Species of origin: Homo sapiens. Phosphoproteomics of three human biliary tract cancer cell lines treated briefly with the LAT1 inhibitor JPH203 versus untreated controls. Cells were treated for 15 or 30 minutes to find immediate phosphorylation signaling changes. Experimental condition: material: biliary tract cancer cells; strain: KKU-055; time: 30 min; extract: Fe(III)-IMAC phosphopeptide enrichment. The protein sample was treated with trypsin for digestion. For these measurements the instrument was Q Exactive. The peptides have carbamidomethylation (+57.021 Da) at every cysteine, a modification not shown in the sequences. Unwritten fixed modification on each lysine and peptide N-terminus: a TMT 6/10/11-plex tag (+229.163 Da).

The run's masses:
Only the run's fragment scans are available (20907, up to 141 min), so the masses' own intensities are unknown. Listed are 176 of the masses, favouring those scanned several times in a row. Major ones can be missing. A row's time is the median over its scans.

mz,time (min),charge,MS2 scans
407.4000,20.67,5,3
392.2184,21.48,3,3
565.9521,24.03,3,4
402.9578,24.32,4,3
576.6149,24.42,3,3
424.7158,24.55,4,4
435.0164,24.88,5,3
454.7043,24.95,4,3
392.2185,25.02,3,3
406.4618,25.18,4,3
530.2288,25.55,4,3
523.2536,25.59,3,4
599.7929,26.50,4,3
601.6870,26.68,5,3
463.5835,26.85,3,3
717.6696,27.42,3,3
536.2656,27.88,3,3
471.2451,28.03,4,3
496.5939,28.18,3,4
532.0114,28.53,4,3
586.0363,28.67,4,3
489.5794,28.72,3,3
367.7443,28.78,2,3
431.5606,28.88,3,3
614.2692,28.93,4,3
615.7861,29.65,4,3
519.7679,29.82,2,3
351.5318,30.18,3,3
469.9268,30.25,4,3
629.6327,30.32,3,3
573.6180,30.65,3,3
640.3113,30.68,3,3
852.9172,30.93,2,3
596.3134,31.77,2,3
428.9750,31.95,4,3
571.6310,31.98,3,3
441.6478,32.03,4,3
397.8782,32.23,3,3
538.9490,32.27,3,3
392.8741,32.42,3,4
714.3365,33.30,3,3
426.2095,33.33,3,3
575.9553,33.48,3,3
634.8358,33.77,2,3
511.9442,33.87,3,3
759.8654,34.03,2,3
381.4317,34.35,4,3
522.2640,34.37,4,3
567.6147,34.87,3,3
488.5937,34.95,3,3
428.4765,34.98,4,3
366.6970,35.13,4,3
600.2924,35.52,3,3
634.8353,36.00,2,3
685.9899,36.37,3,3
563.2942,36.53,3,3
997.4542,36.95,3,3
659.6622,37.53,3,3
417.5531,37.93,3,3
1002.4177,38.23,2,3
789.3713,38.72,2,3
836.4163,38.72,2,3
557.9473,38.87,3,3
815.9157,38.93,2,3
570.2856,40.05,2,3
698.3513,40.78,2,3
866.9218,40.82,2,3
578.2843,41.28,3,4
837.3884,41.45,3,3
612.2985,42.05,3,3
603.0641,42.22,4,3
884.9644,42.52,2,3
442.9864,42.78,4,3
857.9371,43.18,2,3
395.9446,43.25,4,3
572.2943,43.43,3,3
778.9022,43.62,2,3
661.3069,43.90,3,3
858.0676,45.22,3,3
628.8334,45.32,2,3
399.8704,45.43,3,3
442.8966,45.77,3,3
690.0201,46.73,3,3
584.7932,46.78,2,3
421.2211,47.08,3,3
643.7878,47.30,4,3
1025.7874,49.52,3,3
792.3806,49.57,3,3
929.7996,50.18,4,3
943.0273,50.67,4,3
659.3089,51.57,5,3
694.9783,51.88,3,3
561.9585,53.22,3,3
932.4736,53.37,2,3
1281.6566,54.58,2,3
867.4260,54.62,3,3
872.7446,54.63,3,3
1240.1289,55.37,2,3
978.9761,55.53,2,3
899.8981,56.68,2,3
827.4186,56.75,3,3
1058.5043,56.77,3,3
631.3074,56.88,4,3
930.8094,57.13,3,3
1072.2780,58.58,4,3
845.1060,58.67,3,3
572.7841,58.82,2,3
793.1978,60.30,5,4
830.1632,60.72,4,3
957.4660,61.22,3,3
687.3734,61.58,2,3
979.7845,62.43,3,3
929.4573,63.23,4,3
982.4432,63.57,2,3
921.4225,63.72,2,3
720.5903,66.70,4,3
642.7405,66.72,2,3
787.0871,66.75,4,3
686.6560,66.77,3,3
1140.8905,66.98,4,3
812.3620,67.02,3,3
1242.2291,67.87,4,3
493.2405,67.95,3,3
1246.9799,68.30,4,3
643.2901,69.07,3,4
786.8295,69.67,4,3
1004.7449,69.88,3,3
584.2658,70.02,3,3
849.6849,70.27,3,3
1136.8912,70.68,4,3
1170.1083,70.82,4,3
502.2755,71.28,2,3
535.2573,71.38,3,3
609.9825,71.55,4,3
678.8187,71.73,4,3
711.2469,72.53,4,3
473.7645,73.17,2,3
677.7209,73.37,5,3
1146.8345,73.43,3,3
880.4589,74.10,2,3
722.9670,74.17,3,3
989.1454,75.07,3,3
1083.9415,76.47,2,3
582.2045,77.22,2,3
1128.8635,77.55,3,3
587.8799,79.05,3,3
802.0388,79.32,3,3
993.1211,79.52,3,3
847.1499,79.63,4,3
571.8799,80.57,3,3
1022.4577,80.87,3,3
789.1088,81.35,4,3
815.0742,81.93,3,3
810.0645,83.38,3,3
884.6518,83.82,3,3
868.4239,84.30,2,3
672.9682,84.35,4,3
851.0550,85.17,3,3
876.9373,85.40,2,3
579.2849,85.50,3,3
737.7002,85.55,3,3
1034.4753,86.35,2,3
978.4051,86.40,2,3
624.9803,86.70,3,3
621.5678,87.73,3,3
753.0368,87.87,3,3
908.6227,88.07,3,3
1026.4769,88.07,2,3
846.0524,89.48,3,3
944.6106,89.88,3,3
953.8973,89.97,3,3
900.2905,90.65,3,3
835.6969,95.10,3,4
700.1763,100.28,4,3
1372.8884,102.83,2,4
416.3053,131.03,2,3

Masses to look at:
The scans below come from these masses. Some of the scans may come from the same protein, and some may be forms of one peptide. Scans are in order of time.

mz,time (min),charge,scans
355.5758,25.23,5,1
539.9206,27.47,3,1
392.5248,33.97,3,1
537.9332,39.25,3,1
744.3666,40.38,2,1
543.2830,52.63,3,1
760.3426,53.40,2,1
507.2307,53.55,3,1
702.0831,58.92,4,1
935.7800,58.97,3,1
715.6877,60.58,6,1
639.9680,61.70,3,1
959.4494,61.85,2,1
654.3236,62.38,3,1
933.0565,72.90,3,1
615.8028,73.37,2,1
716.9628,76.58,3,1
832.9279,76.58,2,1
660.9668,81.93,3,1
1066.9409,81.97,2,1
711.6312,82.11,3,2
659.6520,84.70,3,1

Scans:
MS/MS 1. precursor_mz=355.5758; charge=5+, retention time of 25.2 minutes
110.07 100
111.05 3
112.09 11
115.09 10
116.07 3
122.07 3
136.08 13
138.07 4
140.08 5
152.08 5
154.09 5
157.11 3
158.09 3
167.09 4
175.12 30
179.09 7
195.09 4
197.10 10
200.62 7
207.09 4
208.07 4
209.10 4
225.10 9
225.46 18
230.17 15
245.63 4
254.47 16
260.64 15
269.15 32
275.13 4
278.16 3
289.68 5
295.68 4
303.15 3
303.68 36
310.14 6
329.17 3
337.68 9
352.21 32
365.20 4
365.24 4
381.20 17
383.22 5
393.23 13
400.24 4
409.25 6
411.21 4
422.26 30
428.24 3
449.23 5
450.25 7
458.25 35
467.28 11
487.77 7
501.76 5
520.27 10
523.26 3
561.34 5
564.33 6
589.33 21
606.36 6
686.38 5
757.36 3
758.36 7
Putative peptide: YGRPPDSHHS[Phospho]RR
ID confidence: secure, 98%
Protein: Serine/arginine-rich splicing factor 2 (SRSF2, Q01130)
Identified fragments:
110.07	immonium H
112.09	immonium R-NH3
136.08	immonium Y
157.11	y1-H2O
158.09	y1-NH3
175.12	y1
197.10	int. SH-CO
200.62	y3-H3PO4++
207.09	int. SH-H2O
225.10	int. SH
230.17	tag ion
269.15	y4-H3PO4++
275.13	int. HH
303.68	b3++
310.14	int. PPD
337.68	y5-H3PO4++
352.21	b4++
365.24	a1
381.20	y6-H3PO4++
393.23	b1
400.24	y3-H3PO4
422.26	a2
450.25	b2
458.25	b6++
501.76	b7++
589.33	b3-NH3
606.36	b3
686.38	b4-NH3

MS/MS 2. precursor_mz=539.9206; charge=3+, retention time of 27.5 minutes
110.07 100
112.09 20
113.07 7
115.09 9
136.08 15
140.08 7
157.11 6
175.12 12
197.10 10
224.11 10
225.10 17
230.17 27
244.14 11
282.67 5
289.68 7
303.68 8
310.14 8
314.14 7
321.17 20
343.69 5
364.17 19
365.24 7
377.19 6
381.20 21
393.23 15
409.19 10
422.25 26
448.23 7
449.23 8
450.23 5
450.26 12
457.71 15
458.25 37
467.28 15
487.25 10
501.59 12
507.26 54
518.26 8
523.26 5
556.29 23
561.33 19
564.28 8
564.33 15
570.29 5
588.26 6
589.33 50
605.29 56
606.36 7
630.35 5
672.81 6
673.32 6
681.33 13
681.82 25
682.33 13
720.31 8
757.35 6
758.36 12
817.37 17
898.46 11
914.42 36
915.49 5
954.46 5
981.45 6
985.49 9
Relative to scan 1, this peptide measures about 156.10 Da lighter. Recurring here: that scan's b1, b2, b3, b3++, b6++ and y1.
Putative peptide: YGRPPDSHHS[Phospho]R
ID confidence: secure, 99%
Protein: Serine/arginine-rich splicing factor 2 (SRSF2, Q01130)
Identified fragments:
110.07	immonium H
112.09	immonium R-NH3
136.08	immonium Y
157.11	y1-H2O
175.12	y1
197.10	int. SH-CO
225.10	int. SH
230.17	tag ion
244.14	y2-H3PO4
303.68	b3++
310.14	int. PPD
343.69	b4-NH3++
365.24	a1
381.20	y3-H3PO4
393.23	b1
409.19	y7-H3PO4++
422.25	a2
450.26	b2
457.71	y8-H3PO4++
458.25	b6++
507.26	precursor-H3PO4+++
518.26	y4-H3PO4
564.28	y10-H3PO4++
570.29	b8++
589.33	b3-NH3
605.29	y5-H3PO4
606.36	b3
720.31	y6-H3PO4
817.37	y7-H3PO4
898.46	b6-NH3
914.42	y8-H3PO4
915.49	b6
985.49	b7-NH3

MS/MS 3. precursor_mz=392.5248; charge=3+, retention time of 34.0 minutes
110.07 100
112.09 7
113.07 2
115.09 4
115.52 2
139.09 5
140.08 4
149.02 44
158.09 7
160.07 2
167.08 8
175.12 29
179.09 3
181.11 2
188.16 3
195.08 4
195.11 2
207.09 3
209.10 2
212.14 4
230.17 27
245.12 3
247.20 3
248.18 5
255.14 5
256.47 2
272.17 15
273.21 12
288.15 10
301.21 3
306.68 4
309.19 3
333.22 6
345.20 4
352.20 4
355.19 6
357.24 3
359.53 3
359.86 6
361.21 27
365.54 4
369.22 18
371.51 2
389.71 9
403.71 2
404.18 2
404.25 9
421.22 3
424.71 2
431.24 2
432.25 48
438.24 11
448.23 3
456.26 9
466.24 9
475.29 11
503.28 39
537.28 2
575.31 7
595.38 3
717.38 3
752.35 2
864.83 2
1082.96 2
Putative peptide: MAAHS[Phospho]PPR
ID confidence: secure, 99%
Protein: Protein tweety homolog 2 (TTYH2, Q9BSA4)
Identified fragments:
110.07	immonium H
112.09	immonium R-NH3
158.09	y1-NH3
175.12	y1
181.11	int. AH-CO
195.11	int. PP
209.10	int. AH
230.17	tag ion
255.14	y2-NH3
272.17	y2
288.15	y5-H3PO4++
333.22	a1
352.20	y3-NH3
355.19	b5-H3PO4++
359.86	precursor-H3PO4+++
361.21	b1
369.22	y3
403.71	b6-H3PO4++
404.18	b5++
404.25	a2
432.25	b2
438.24	y4-H3PO4
475.29	a3
503.28	b3
575.31	y5-H3PO4
717.38	y7-H3PO4

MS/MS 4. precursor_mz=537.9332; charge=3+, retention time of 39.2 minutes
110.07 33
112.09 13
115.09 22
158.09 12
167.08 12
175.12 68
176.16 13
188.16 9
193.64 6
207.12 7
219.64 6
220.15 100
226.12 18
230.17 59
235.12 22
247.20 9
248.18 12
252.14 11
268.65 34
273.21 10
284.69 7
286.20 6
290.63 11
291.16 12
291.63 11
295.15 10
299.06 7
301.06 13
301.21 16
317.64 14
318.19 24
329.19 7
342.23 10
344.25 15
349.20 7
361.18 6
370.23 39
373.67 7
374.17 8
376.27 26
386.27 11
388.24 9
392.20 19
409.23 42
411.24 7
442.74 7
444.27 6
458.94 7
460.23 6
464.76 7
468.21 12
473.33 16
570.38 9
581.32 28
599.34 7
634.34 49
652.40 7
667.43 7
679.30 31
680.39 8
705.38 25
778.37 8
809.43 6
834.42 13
Putative peptide: AS[Phospho]PNVEAPQPHR
ID confidence: secure, 99%
Protein: Lipopolysaccharide-responsive and beige-like anchor protein (LRBA, P50851)
Identified fragments:
110.07	immonium H
112.09	immonium R-NH3
158.09	y1-NH3
175.12	y1
230.17	tag ion
273.21	a1
295.15	y2-NH3
301.21	b1
370.23	b2-H3PO4
392.20	y3-NH3
409.23	y3
460.23	int. PQPH
468.21	b2
581.32	b4-H3PO4
634.34	y5
679.30	b4
680.39	b5-H3PO4
705.38	y6
778.37	b5
809.43	b6-H3PO4
834.42	y7

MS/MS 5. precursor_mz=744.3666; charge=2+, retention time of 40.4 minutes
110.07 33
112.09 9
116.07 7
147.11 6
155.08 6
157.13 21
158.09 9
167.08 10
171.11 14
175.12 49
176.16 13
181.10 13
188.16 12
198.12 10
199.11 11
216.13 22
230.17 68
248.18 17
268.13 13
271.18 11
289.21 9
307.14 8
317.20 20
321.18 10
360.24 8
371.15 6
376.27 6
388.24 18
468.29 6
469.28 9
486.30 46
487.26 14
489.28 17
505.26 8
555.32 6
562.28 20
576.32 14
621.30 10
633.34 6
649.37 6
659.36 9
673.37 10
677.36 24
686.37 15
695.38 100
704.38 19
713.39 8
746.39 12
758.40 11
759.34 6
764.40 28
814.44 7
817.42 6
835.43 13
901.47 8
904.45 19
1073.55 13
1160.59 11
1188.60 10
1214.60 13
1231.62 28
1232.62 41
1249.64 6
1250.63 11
Putative peptide: SATSTSAS[Phospho]PTLR
ID confidence: secure, 99%
Protein: Auxilin (DNAJC6, O75061)
Identified fragments:
112.09	immonium R-NH3
158.09	y1-NH3
171.11	int. PT-CO
175.12	y1
181.10	int. PT-H2O
199.11	int. PT
230.17	tag ion
271.18	y2-NH3
289.21	a1
317.20	b1
360.24	a2
388.24	b2
468.29	y4-H2O
469.28	y4-NH3
486.30	y4
489.28	b3
555.32	y5-H3PO4
576.32	b4
649.37	a5
659.36	b5-H2O
677.36	b5
695.38	precursor-H3PO4++
713.39	y7-H3PO4
746.39	b6-H2O
764.40	b6
814.44	y8-H3PO4
817.42	b7-H2O
835.43	b7
901.47	y9-H3PO4
904.45	b8-H3PO4
1073.55	y11-H3PO4

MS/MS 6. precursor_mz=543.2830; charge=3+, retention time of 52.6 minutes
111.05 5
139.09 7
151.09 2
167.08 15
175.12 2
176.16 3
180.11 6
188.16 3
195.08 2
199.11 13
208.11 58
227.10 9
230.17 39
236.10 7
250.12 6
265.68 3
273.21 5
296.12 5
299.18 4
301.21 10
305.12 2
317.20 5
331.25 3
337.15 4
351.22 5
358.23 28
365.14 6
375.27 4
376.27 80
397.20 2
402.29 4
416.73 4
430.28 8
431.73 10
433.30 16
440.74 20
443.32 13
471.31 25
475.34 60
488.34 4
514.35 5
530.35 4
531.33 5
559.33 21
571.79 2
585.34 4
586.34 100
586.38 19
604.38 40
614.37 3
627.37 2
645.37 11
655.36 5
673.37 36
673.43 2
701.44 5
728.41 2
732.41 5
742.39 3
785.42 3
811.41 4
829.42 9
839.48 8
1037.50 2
Putative peptide: AGIDSSS[Phospho]PEVK
ID confidence: favoured, 80%
Runners-up: AGIDSS[Phospho]SPEVK (outside chance, 15%)
Localization is not certain.
Protein: Poly(rC)-binding protein 1 (PCBP1, Q15365)
Identified fragments, assuming the first:
199.11	int. PE-CO
227.10	int. PE
230.17	tag ion
273.21	a1
301.21	b1
351.22	y4++
358.23	b2
376.27	y1
443.32	a3
471.31	b3
475.34	y2
586.34	b4
586.38	y3-H2O
604.38	y3
645.37	a5
655.36	b5-H2O
673.37	b5
701.44	y4
742.39	b6-H2O
829.42	b7-H3PO4

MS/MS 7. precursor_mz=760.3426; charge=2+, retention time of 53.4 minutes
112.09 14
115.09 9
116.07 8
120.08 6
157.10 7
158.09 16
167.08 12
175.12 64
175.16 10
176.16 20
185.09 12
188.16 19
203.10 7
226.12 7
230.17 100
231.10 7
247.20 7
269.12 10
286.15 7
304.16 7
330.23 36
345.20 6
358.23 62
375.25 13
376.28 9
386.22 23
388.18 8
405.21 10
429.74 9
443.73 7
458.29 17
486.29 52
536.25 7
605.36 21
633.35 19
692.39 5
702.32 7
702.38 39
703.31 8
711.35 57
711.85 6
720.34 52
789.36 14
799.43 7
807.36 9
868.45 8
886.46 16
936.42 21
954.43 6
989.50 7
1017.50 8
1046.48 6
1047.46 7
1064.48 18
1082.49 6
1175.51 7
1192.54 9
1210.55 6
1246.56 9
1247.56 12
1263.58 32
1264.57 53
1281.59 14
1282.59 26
Putative peptide: QQFS[Phospho]PSMTER
ID confidence: secure, 99%
Protein: E3 ubiquitin-protein ligase DTX3L (DTX3L, Q8TDB6)
Identified fragments:
112.09	immonium R-NH3
120.08	immonium F
157.10	int. PS-CO
158.09	y1-NH3
167.08	int. PS-H2O
175.12	y1
185.09	int. PS
203.10	int. TE-CO
230.17	tag ion
231.10	int. TE
286.15	y2-H2O
304.16	y2
330.23	a1
358.23	b1
388.18	y3-NH3
405.21	y3
458.29	a2
486.29	b2
536.25	y4
605.36	a3
633.35	b3
702.32	y6-H2O
702.38	b4-H3PO4
703.31	y6-NH3
711.35	precursor-H3PO4++
720.34	y6
789.36	y7-H3PO4
799.43	b5-H3PO4
886.46	b6-H3PO4
936.42	y8-H3PO4
1017.50	b7-H3PO4
1064.48	y9-H3PO4

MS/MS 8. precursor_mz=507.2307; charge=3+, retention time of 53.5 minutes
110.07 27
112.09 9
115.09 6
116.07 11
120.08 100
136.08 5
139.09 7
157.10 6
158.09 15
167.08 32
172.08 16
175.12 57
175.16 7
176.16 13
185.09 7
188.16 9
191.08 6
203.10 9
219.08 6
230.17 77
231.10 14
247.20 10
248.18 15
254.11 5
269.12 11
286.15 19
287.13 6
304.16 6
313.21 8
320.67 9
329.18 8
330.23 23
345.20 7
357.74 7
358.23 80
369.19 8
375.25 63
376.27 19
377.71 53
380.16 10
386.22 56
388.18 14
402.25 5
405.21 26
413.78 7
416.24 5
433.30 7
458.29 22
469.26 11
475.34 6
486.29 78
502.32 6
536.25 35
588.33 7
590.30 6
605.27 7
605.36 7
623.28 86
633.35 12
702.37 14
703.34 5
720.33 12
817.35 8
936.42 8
Same neutral mass as scan 7, at another charge and at about the same time. The peaks in common include that scan's b1, b2, b3, y1, y2, y3, y4 and y6.
Putative peptide: QQFS[Phospho]PSMTER
ID confidence: secure, 99%
Protein: E3 ubiquitin-protein ligase DTX3L (DTX3L, Q8TDB6)
Identified fragments:
112.09	immonium R-NH3
120.08	immonium F
157.10	int. PS-CO
158.09	y1-NH3
167.08	int. PS-H2O
175.12	y1
185.09	int. PS
191.08	int. SM-CO
203.10	int. TE-CO
219.08	int. SM
230.17	tag ion
231.10	int. TE
287.13	y2-NH3
304.16	y2
330.23	a1
358.23	b1
388.18	y3-NH3
405.21	y3
458.29	a2
469.26	b2-NH3
486.29	b2
536.25	y4
605.27	y5-H2O
605.36	a3
623.28	y5
633.35	b3
702.37	b4-H3PO4
720.33	y6
936.42	y8-H3PO4

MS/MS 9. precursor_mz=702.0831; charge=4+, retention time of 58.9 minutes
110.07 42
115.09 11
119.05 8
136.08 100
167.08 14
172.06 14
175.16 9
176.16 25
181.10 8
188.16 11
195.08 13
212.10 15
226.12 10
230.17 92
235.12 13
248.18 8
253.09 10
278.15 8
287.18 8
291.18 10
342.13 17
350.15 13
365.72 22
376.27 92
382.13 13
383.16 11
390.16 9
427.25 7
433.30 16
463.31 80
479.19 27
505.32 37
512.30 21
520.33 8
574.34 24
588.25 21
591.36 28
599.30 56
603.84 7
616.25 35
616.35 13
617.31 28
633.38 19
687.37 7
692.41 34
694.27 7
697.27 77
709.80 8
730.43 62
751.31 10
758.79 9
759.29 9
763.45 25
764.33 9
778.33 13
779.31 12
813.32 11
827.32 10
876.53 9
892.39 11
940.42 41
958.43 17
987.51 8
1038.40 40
Putative peptide: S[Phospho]QGDPEDPHDEHYLLATQSK
ID confidence: secure, 99%
Protein: Actin-related protein 8 (ACTR8, Q9H981)
Identified fragments:
110.07	immonium H
136.08	immonium Y
230.17	tag ion
235.12	int. PH
253.09	int. HD
287.18	y3-H2O++
342.13	int. DPE
350.15	int. DPH
376.27	y1
382.13	int. HDE
427.25	b2-H3PO4
463.31	y2
479.19	int. EDPH
574.34	y3-NH3
591.36	y3
599.30	b4-H3PO4
616.25	int. PHDEH
692.41	y4
694.27	b10++
697.27	b4
709.80	b11-H3PO4++
758.79	b11++
759.29	b11++ 13C
763.45	y5
778.33	b12-H3PO4++
779.31	int. PHDEHY
827.32	b12++
876.53	y6
940.42	b7-H3PO4
1038.40	b7

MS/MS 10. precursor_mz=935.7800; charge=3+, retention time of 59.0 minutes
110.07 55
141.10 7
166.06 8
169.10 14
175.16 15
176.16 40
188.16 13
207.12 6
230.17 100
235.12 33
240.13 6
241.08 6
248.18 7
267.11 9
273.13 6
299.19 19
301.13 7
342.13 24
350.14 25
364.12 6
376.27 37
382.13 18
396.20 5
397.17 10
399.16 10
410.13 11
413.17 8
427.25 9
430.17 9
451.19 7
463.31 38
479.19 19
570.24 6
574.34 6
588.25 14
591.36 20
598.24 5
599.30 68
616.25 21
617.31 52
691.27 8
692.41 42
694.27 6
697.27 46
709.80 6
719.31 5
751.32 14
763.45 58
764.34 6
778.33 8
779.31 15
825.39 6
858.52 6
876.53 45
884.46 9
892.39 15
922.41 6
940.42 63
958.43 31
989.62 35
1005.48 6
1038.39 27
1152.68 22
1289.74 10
The same neutral mass as scan 9, at another charge and at about the same time. Recurring here: that scan's b7, b10++, y1, y2, y3, y4, y5 and y6.
Putative peptide: S[Phospho]QGDPEDPHDEHYLLATQSK
ID confidence: secure, 99%
Protein: Actin-related protein 8 (ACTR8, Q9H981)
Identified fragments:
110.07	immonium H
207.12	int. PH-CO
230.17	tag ion
235.12	int. PH
267.11	int. EH
273.13	int. HY-CO
301.13	int. HY
342.13	int. DPE
350.14	int. DPH
364.12	int. HDE-H2O
376.27	y1
382.13	int. HDE
397.17	b1
427.25	b2-H3PO4
430.17	int. EHY
463.31	y2
479.19	int. EDPH
574.34	y3-NH3
591.36	y3
599.30	b4-H3PO4
616.25	int. PHDEH
691.27	int. PEDPHD
692.41	y4
694.27	b10++
697.27	b4
709.80	b11-H3PO4++
763.45	y5
778.33	b12-H3PO4++
779.31	int. PHDEHY
825.39	b6-H3PO4
858.52	y6-H2O
876.53	y6
884.46	y13++
940.42	b7-H3PO4
989.62	y7
1038.39	b7
1152.68	y8
1289.74	y9

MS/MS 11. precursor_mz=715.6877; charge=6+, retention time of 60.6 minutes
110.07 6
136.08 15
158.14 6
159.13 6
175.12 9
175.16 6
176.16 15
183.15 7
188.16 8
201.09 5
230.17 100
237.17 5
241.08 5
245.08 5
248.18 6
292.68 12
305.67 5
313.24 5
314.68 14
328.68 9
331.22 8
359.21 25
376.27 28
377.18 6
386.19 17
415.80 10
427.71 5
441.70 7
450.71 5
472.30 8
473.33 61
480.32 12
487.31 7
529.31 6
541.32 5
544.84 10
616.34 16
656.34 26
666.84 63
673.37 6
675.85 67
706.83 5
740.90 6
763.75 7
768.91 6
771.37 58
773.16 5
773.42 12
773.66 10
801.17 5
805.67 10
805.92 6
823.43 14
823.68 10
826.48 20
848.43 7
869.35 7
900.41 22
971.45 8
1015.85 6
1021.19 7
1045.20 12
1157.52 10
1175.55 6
Putative peptide: unassigned

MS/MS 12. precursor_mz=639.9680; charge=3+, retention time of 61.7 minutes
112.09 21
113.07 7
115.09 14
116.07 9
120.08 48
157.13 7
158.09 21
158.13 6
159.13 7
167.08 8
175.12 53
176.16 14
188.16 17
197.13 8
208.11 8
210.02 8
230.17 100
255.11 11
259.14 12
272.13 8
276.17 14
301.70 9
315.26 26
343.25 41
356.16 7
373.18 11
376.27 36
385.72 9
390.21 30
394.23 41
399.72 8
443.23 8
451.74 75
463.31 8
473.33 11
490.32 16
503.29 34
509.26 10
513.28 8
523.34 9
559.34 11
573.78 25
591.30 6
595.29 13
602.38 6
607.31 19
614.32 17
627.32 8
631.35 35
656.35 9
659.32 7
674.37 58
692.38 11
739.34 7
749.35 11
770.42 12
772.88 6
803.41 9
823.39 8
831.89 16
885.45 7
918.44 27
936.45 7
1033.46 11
Putative peptide: LFS[Phospho]DEDDRQINTR
ID confidence: secure, 99%
Protein: Protein lin-9 homolog (LIN9, Q5TKA1)
Identified fragments:
112.09	immonium R-NH3
120.08	immonium F
158.09	y1-NH3
175.12	y1
230.17	tag ion
259.14	y2-NH3
272.13	int. DR
276.17	y2
315.26	a1
343.25	b1
373.18	y3-NH3
385.72	y6-NH3++
390.21	y3
394.23	y6++
443.23	y7-NH3++
451.74	y7++
490.32	b2
503.29	y4
509.26	y8++
513.28	int. DRQI
559.34	b3-H3PO4
573.78	y9++
595.29	b8-H3PO4++
607.31	precursor-H3PO4+++
614.32	y5-NH3
631.35	y5
659.32	b9-H3PO4++
674.37	b4-H3PO4
739.34	y12-H3PO4++
770.42	y6-NH3
772.88	b11-H3PO4++
803.41	b5-H3PO4
885.45	y7-NH3
918.44	b6-H3PO4
1033.46	b7-H3PO4

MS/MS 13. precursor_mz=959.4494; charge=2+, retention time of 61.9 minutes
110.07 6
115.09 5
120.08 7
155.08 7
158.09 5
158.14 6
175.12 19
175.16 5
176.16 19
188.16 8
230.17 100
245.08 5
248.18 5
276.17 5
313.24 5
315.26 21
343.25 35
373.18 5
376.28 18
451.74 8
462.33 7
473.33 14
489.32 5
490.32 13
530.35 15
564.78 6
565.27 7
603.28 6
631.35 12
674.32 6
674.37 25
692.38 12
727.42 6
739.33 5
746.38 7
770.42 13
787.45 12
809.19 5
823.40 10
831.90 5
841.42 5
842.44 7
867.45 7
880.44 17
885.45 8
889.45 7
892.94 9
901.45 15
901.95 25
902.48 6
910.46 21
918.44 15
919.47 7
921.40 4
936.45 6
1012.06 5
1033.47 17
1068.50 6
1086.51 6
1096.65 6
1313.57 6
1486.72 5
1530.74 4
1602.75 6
The same neutral mass as scan 12, at another charge and at about the same time. The peaks in common include that scan's b1, b2, y1, y2, y5 and y7++.
Putative peptide: LFS[Phospho]DEDDRQINTR
ID confidence: secure, 99%
Protein: Protein lin-9 homolog (LIN9, Q5TKA1)
Identified fragments:
120.08	immonium F
158.09	y1-NH3
175.12	y1
230.17	tag ion
245.08	int. DE
276.17	y2
315.26	a1
343.25	b1
373.18	y3-NH3
451.74	y7++
462.33	a2
490.32	b2
564.78	y9-H2O++
565.27	y9-NH3++
631.35	y5
674.37	b4-H3PO4
739.33	y12-H3PO4++
770.42	y6-NH3
787.45	y6
823.40	b12-H3PO4++
885.45	y7-NH3
902.48	y7
910.46	precursor-H3PO4++
918.44	b6-H3PO4
1033.47	b7-H3PO4

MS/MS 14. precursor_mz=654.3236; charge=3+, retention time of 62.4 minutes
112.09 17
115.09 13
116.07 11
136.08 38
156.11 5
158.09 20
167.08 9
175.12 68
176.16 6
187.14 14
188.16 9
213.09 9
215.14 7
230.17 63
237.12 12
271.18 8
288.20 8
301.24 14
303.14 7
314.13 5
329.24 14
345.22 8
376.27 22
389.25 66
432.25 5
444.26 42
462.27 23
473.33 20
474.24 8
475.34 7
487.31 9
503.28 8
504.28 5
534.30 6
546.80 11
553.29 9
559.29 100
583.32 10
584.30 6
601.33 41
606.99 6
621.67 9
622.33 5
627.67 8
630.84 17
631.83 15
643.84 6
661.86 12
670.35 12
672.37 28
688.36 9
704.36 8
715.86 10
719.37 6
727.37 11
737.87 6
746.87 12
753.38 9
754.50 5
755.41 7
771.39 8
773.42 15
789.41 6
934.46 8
Putative peptide: VDN[Deamidated]LT[Phospho]YRTSPDTLR
ID confidence: probable, 90%
Protein: Serine/arginine-rich splicing factor 2 (SRSF2, Q01130)
Identified fragments:
112.09	immonium R-NH3
136.08	immonium Y
158.09	y1-NH3
175.12	y1
187.14	int. TL-CO
213.09	int. PD
215.14	int. TL
230.17	tag ion
271.18	y2-NH3
288.20	y2
301.24	a1
314.13	int. PDT
329.24	b1
389.25	y3
444.26	b2
504.28	y4
559.29	b3
583.32	y5-H2O
584.30	y5-NH3
601.33	y5
621.67	precursor-H3PO4+++
631.83	b9-H3PO4++
670.35	y6-H2O
672.37	b4
688.36	y6
737.87	b11-H3PO4++
755.41	b5-H3PO4
771.39	y7-H2O
789.41	y7

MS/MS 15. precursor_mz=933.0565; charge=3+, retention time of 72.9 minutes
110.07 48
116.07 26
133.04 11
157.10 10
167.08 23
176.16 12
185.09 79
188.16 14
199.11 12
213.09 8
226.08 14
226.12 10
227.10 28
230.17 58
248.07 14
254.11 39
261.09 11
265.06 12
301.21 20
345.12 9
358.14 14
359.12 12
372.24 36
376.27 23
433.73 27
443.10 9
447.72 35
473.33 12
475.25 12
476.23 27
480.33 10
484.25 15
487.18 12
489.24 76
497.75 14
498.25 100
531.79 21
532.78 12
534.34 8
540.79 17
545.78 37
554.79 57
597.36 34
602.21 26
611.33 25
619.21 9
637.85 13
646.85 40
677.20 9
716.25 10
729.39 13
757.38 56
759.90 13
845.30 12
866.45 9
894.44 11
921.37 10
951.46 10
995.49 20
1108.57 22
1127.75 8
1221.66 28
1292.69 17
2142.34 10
Putative peptide: AAPQCHTLLAPEMEDNEMSCS[Phospho]P
ID confidence: probable, 95%
Protein: tRNA (cytidine(32)/guanosine(34)-2'-O)-methyltransferase (FTSJ1, Q9UET6)
Identified fragments:
110.07	immonium H
116.07	y1
133.04	immonium C(cam)
185.09	y2-H3PO4
199.11	int. PE-CO
226.12	int. PQ
227.10	int. PE
230.17	tag ion
248.07	int. SC
261.09	int. EM
265.06	y2-H2O
301.21	b1
345.12	y3-H3PO4
358.14	int. PEM
359.12	int. EDN
372.24	b2
443.10	y3
447.72	b6++
487.18	int. PEME
489.24	b7-H2O++
498.25	b7++
545.78	b8-H2O++
554.79	b8++
597.36	b4
602.21	int. PEMED
611.33	b9++
637.85	b10-H2O++
646.85	b10++
716.25	int. PEMEDN
729.39	a5
757.38	b5
759.90	b12++
866.45	a6
894.44	b6
995.49	b7
1108.57	b8
1221.66	b9
1292.69	b10

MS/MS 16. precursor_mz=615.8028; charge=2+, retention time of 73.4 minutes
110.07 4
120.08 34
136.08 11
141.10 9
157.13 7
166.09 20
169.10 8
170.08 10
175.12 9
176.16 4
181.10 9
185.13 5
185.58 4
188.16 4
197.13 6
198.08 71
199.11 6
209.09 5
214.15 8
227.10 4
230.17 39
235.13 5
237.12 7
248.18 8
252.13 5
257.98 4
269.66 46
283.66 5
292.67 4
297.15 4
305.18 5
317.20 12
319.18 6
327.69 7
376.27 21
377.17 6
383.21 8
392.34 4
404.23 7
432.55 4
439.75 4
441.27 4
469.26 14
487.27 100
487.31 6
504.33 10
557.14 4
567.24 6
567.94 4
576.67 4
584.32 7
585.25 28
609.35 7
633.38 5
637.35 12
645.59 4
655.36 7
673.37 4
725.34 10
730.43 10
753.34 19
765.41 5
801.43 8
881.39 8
Putative peptide: SST[Phospho]PAQLAF
ID confidence: probable, 95%
Protein: Host cell factor 1 (HCFC1, P51610)
Identified fragments:
120.08	immonium F
166.09	y1
230.17	tag ion
237.12	y2
297.15	int. PAQ
317.20	b1
404.23	b2
487.27	b3-H3PO4
567.24	b3-H2O
584.32	b4-H3PO4
585.25	b3
655.36	b5-H3PO4
725.34	a5
753.34	b5
881.39	b6

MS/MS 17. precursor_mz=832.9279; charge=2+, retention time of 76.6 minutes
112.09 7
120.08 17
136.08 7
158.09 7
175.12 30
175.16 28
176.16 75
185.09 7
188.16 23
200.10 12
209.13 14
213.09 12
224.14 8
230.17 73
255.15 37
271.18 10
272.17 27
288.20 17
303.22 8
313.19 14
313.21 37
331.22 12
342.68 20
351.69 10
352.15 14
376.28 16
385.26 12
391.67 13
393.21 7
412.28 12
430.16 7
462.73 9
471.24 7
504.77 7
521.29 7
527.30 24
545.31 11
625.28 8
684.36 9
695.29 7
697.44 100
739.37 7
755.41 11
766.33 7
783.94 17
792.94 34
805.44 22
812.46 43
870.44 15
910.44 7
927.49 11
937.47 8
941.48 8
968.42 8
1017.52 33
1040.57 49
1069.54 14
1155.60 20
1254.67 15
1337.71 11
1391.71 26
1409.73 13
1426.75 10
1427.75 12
Putative peptide: T[Phospho]VDIDDAQILPR
ID confidence: secure, 99%
Protein: Ral GTPase-activating protein subunit alpha-1 (RALGAPA1, Q6GYQ0)
Identified fragments:
112.09	immonium R-NH3
158.09	y1-NH3
175.12	y1
230.17	tag ion
255.15	y2-NH3
272.17	y2
313.19	int. AQI
385.26	y3
412.28	b2-H3PO4
430.16	int. DDAQ
527.30	b3-H3PO4
625.28	b3
697.44	y6
755.41	b5-H3PO4
783.94	precursor-H3PO4++
812.46	y7
870.44	b6-H3PO4
927.49	y8
941.48	b7-H3PO4
968.42	b6
1040.57	y9
1069.54	b8-H3PO4
1155.60	y10
1254.67	y11

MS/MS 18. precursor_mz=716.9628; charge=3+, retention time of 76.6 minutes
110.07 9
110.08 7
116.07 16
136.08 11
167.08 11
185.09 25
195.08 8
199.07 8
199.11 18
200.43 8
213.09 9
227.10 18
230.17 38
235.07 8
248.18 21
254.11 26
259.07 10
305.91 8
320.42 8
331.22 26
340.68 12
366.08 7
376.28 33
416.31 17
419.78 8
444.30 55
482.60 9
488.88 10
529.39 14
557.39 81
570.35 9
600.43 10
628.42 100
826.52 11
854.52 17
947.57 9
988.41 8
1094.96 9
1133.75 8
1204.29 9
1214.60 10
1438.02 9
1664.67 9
Putative peptide: TLLAPEM[Oxidation]EDNEMSCS[Phospho]P
ID confidence: favoured, 70%
Runners-up: TLLAPEM[Oxidation]EDNEMS[Phospho]CSP (outside chance, 10%); TLLAPEMEDNEM[Oxidation]S[Phospho]CSP (outside chance, 5%)
Localization is not certain.
Protein: tRNA (cytidine(32)/guanosine(34)-2'-O)-methyltransferase (FTSJ1, Q9UET6)
Identified fragments, assuming the first:
116.07	y1
185.09	y2-H3PO4
199.11	int. PE-CO
227.10	int. PE
230.17	tag ion
331.22	b1
416.31	a2
444.30	b2
529.39	a3
557.39	b3
600.43	a4
628.42	b4
826.52	a6
854.52	b6

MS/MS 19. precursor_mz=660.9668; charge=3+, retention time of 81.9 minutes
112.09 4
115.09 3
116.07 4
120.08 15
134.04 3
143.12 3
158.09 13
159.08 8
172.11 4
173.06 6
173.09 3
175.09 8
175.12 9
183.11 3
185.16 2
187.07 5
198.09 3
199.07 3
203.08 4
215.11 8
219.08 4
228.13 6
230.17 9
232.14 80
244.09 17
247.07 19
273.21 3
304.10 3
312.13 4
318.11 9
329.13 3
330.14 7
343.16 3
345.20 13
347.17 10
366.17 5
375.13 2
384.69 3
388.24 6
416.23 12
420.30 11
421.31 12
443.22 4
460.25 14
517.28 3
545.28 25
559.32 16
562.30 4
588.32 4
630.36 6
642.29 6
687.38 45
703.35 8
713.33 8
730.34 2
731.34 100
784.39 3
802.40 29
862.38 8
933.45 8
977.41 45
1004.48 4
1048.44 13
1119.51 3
Putative peptide: DAEDAMDAMDGAVLDGR
ID confidence: secure, 99%
Protein: Serine/arginine-rich splicing factor 2 (SRSF2, Q01130)
Identified fragments:
112.09	immonium R-NH3
158.09	y1-NH3
159.08	int. DA-CO
173.06	int. DG
175.09	int. AM-CO
175.12	y1
187.07	int. DA
203.08	int. AM
215.11	y2-NH3
219.08	int. MD-CO
228.13	int. GAV
230.17	tag ion
232.14	y2
244.09	int. DGA
247.07	int. MD
304.10	int. MDG
318.11	int. DAM
330.14	y3-NH3
343.16	int. DGAV
345.20	b1
347.17	y3
375.13	int. AMDG
388.24	a2
416.23	b2
443.22	y4-NH3
460.25	y4
517.28	a3
545.28	b3
559.32	y5
630.36	y6
642.29	b4-H2O
687.38	y7
703.35	a5
713.33	b5-H2O
731.34	b5
784.39	y8-H2O
802.40	y8
862.38	b6
933.45	y9
977.41	b7
1004.48	y10
1048.44	b8
1119.51	y11

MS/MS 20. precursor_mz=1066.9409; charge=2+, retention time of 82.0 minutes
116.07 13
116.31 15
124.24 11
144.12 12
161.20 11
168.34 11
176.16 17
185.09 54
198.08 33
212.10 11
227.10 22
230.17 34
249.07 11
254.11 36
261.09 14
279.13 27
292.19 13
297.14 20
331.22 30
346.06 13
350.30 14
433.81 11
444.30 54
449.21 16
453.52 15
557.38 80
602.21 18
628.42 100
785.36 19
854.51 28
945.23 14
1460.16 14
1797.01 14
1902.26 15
Compared with scan 15, the neutral mass is about 664.28 Da lighter. The peaks in common include that scan's y1. Shifted by that mass: that scan's b7 to 331.22 (b1 here), b8 to 444.30 (b2 here), b9 to 557.38 (b3 here), b10 to 628.42 (b4 here).
Putative peptide: TLLAPEMEDNEMSCS[Phospho]P
ID confidence: favoured, 80%
Runners-up: TLLAPEMEDNEMS[Phospho]CSP (outside chance, 5%)
Localization is not certain.
Protein: tRNA (cytidine(32)/guanosine(34)-2'-O)-methyltransferase (FTSJ1, Q9UET6)
Identified fragments, assuming the first:
116.07	y1
185.09	y2-H3PO4
227.10	int. PE
230.17	tag ion
261.09	int. EM
331.22	b1
444.30	b2
557.38	b3
602.21	int. PEMED
628.42	b4
854.51	b6

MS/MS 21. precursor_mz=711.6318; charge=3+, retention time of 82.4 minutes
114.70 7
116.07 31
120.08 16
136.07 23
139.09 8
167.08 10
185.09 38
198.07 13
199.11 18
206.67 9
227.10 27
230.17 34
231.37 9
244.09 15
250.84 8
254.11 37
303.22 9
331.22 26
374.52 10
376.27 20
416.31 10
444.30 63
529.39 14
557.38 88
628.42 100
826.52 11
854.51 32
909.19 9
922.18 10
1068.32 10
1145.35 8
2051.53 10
Compared with scan 15, this peptide measures about 664.27 Da lighter. Recurring here: scan 15's y1. Shifted by that mass: that scan's b7 to 331.22 (b1 here), b8 to 444.30 (b2 here), b9 to 557.38 (b3 here), b10 to 628.42 (b4 here).
Putative peptide: TLLAPEMEDNEMSCS[Phospho]P
ID confidence: probable, 85%
Runners-up: TLLAPEMEDNEMS[Phospho]CSP (outside chance, 5%)
Localization is not certain.
Protein: tRNA (cytidine(32)/guanosine(34)-2'-O)-methyltransferase (FTSJ1, Q9UET6)
Identified fragments, assuming the first:
116.07	y1
185.09	y2-H3PO4
199.11	int. PE-CO
227.10	int. PE
230.17	tag ion
244.09	int. NE
303.22	a1
331.22	b1
416.31	a2
444.30	b2
529.39	a3
557.38	b3
628.42	b4
826.52	a6
854.51	b6

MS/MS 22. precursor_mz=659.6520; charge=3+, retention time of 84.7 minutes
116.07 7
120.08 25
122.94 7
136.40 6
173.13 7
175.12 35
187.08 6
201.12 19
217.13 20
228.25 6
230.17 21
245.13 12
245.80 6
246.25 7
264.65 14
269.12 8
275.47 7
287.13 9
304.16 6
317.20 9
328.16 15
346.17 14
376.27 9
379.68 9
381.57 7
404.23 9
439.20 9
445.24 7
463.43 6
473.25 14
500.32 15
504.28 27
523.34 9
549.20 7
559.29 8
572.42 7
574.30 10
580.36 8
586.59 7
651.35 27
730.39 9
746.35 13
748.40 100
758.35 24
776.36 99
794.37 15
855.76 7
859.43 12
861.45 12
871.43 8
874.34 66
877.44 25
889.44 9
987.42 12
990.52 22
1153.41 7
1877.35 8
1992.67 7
Putative peptide: SSS[Phospho]TSDILEPFTVER
ID confidence: favoured, 65%
Runners-up: SSST[Phospho]SDILEPFTVER (outside chance, 20%); SSSTS[Phospho]DILEPFTVER (outside chance, 15%)
Localization is not certain.
Protein: Ral GTPase-activating protein subunit alpha-1 (RALGAPA1, Q6GYQ0)
Identified fragments, assuming the first:
120.08	immonium F
173.13	int. TV-CO
175.12	y1
201.12	int. TV
217.13	int. PF-CO
230.17	tag ion
245.13	int. PF
287.13	y2-NH3
304.16	y2
317.20	b1
328.16	int. PFT-H2O
346.17	int. PFT
404.23	b2
445.24	int. PFTV
473.25	b3-H3PO4
504.28	y4
574.30	b4-H3PO4
651.35	y5
730.39	y6-H2O
748.40	y6
776.36	b6-H3PO4
859.43	y7-H2O
874.34	b6
877.44	y7
889.44	b7-H3PO4
987.42	b7
990.52	y8

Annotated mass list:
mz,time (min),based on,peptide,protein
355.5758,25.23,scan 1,YGRPPDSHHS[Phospho]RR,SRSF2
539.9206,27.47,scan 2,YGRPPDSHHS[Phospho]R,SRSF2
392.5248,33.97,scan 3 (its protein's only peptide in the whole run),MAAHS[Phospho]PPR,TTYH2 (rests on one peptide)
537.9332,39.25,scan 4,AS[Phospho]PNVEAPQPHR,LRBA
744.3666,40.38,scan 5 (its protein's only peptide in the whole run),SATSTSAS[Phospho]PTLR,DNAJC6 (rests on one peptide)
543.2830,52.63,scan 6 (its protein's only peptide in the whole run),AGIDSSS[Phospho]PEVK (site uncertain),PCBP1 (rests on one peptide)
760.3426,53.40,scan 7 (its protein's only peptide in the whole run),QQFS[Phospho]PSMTER,DTX3L (rests on one peptide)
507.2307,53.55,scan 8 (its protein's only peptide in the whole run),QQFS[Phospho]PSMTER,DTX3L (rests on one peptide)
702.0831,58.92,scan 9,S[Phospho]QGDPEDPHDEHYLLATQSK,ACTR8
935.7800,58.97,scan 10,S[Phospho]QGDPEDPHDEHYLLATQSK,ACTR8
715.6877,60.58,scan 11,unassigned,-
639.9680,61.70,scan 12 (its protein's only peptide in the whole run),LFS[Phospho]DEDDRQINTR,LIN9 (rests on one peptide)
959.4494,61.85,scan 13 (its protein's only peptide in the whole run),LFS[Phospho]DEDDRQINTR,LIN9 (rests on one peptide)
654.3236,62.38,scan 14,VDN[Deamidated]LT[Phospho]YRTSPDTLR,SRSF2
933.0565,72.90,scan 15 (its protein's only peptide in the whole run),AAPQCHTLLAPEMEDNEMSCS[Phospho]P,FTSJ1 (rests on one peptide)
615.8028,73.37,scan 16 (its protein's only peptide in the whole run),SST[Phospho]PAQLAF,HCFC1 (rests on one peptide)
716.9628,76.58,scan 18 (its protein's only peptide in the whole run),TLLAPEM[Oxidation]EDNEMSCS[Phospho]P (site uncertain),FTSJ1 (rests on one peptide)
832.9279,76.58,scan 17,T[Phospho]VDIDDAQILPR,RALGAPA1
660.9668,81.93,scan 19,DAEDAMDAMDGAVLDGR,SRSF2
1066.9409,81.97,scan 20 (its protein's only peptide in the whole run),TLLAPEMEDNEMSCS[Phospho]P (site uncertain),FTSJ1 (rests on one peptide)
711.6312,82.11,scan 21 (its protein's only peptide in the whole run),TLLAPEMEDNEMSCS[Phospho]P (site uncertain),FTSJ1 (rests on one peptide)
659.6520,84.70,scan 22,SSS[Phospho]TSDILEPFTVER (site uncertain),RALGAPA1

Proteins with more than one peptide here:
- Scans 1, 2, 14 and 19: 4 peptides of Serine/arginine-rich splicing factor 2 (SRSF2, Q01130). These scans cover residues 18-31, 67-83 and 92-103 of its 221 residues.
- Scans 15, 18, 20 and 21: 2 peptides of tRNA (cytidine(32)/guanosine(34)-2'-O)-methyltransferase (FTSJ1, Q9UET6). These scans cover residues 308-329 of its 329 residues.
- Scans 17 and 22: 2 peptides of Ral GTPase-activating protein subunit alpha-1 (RALGAPA1, Q6GYQ0). These scans cover residues 754-765 and 795-809 of its 2036 residues.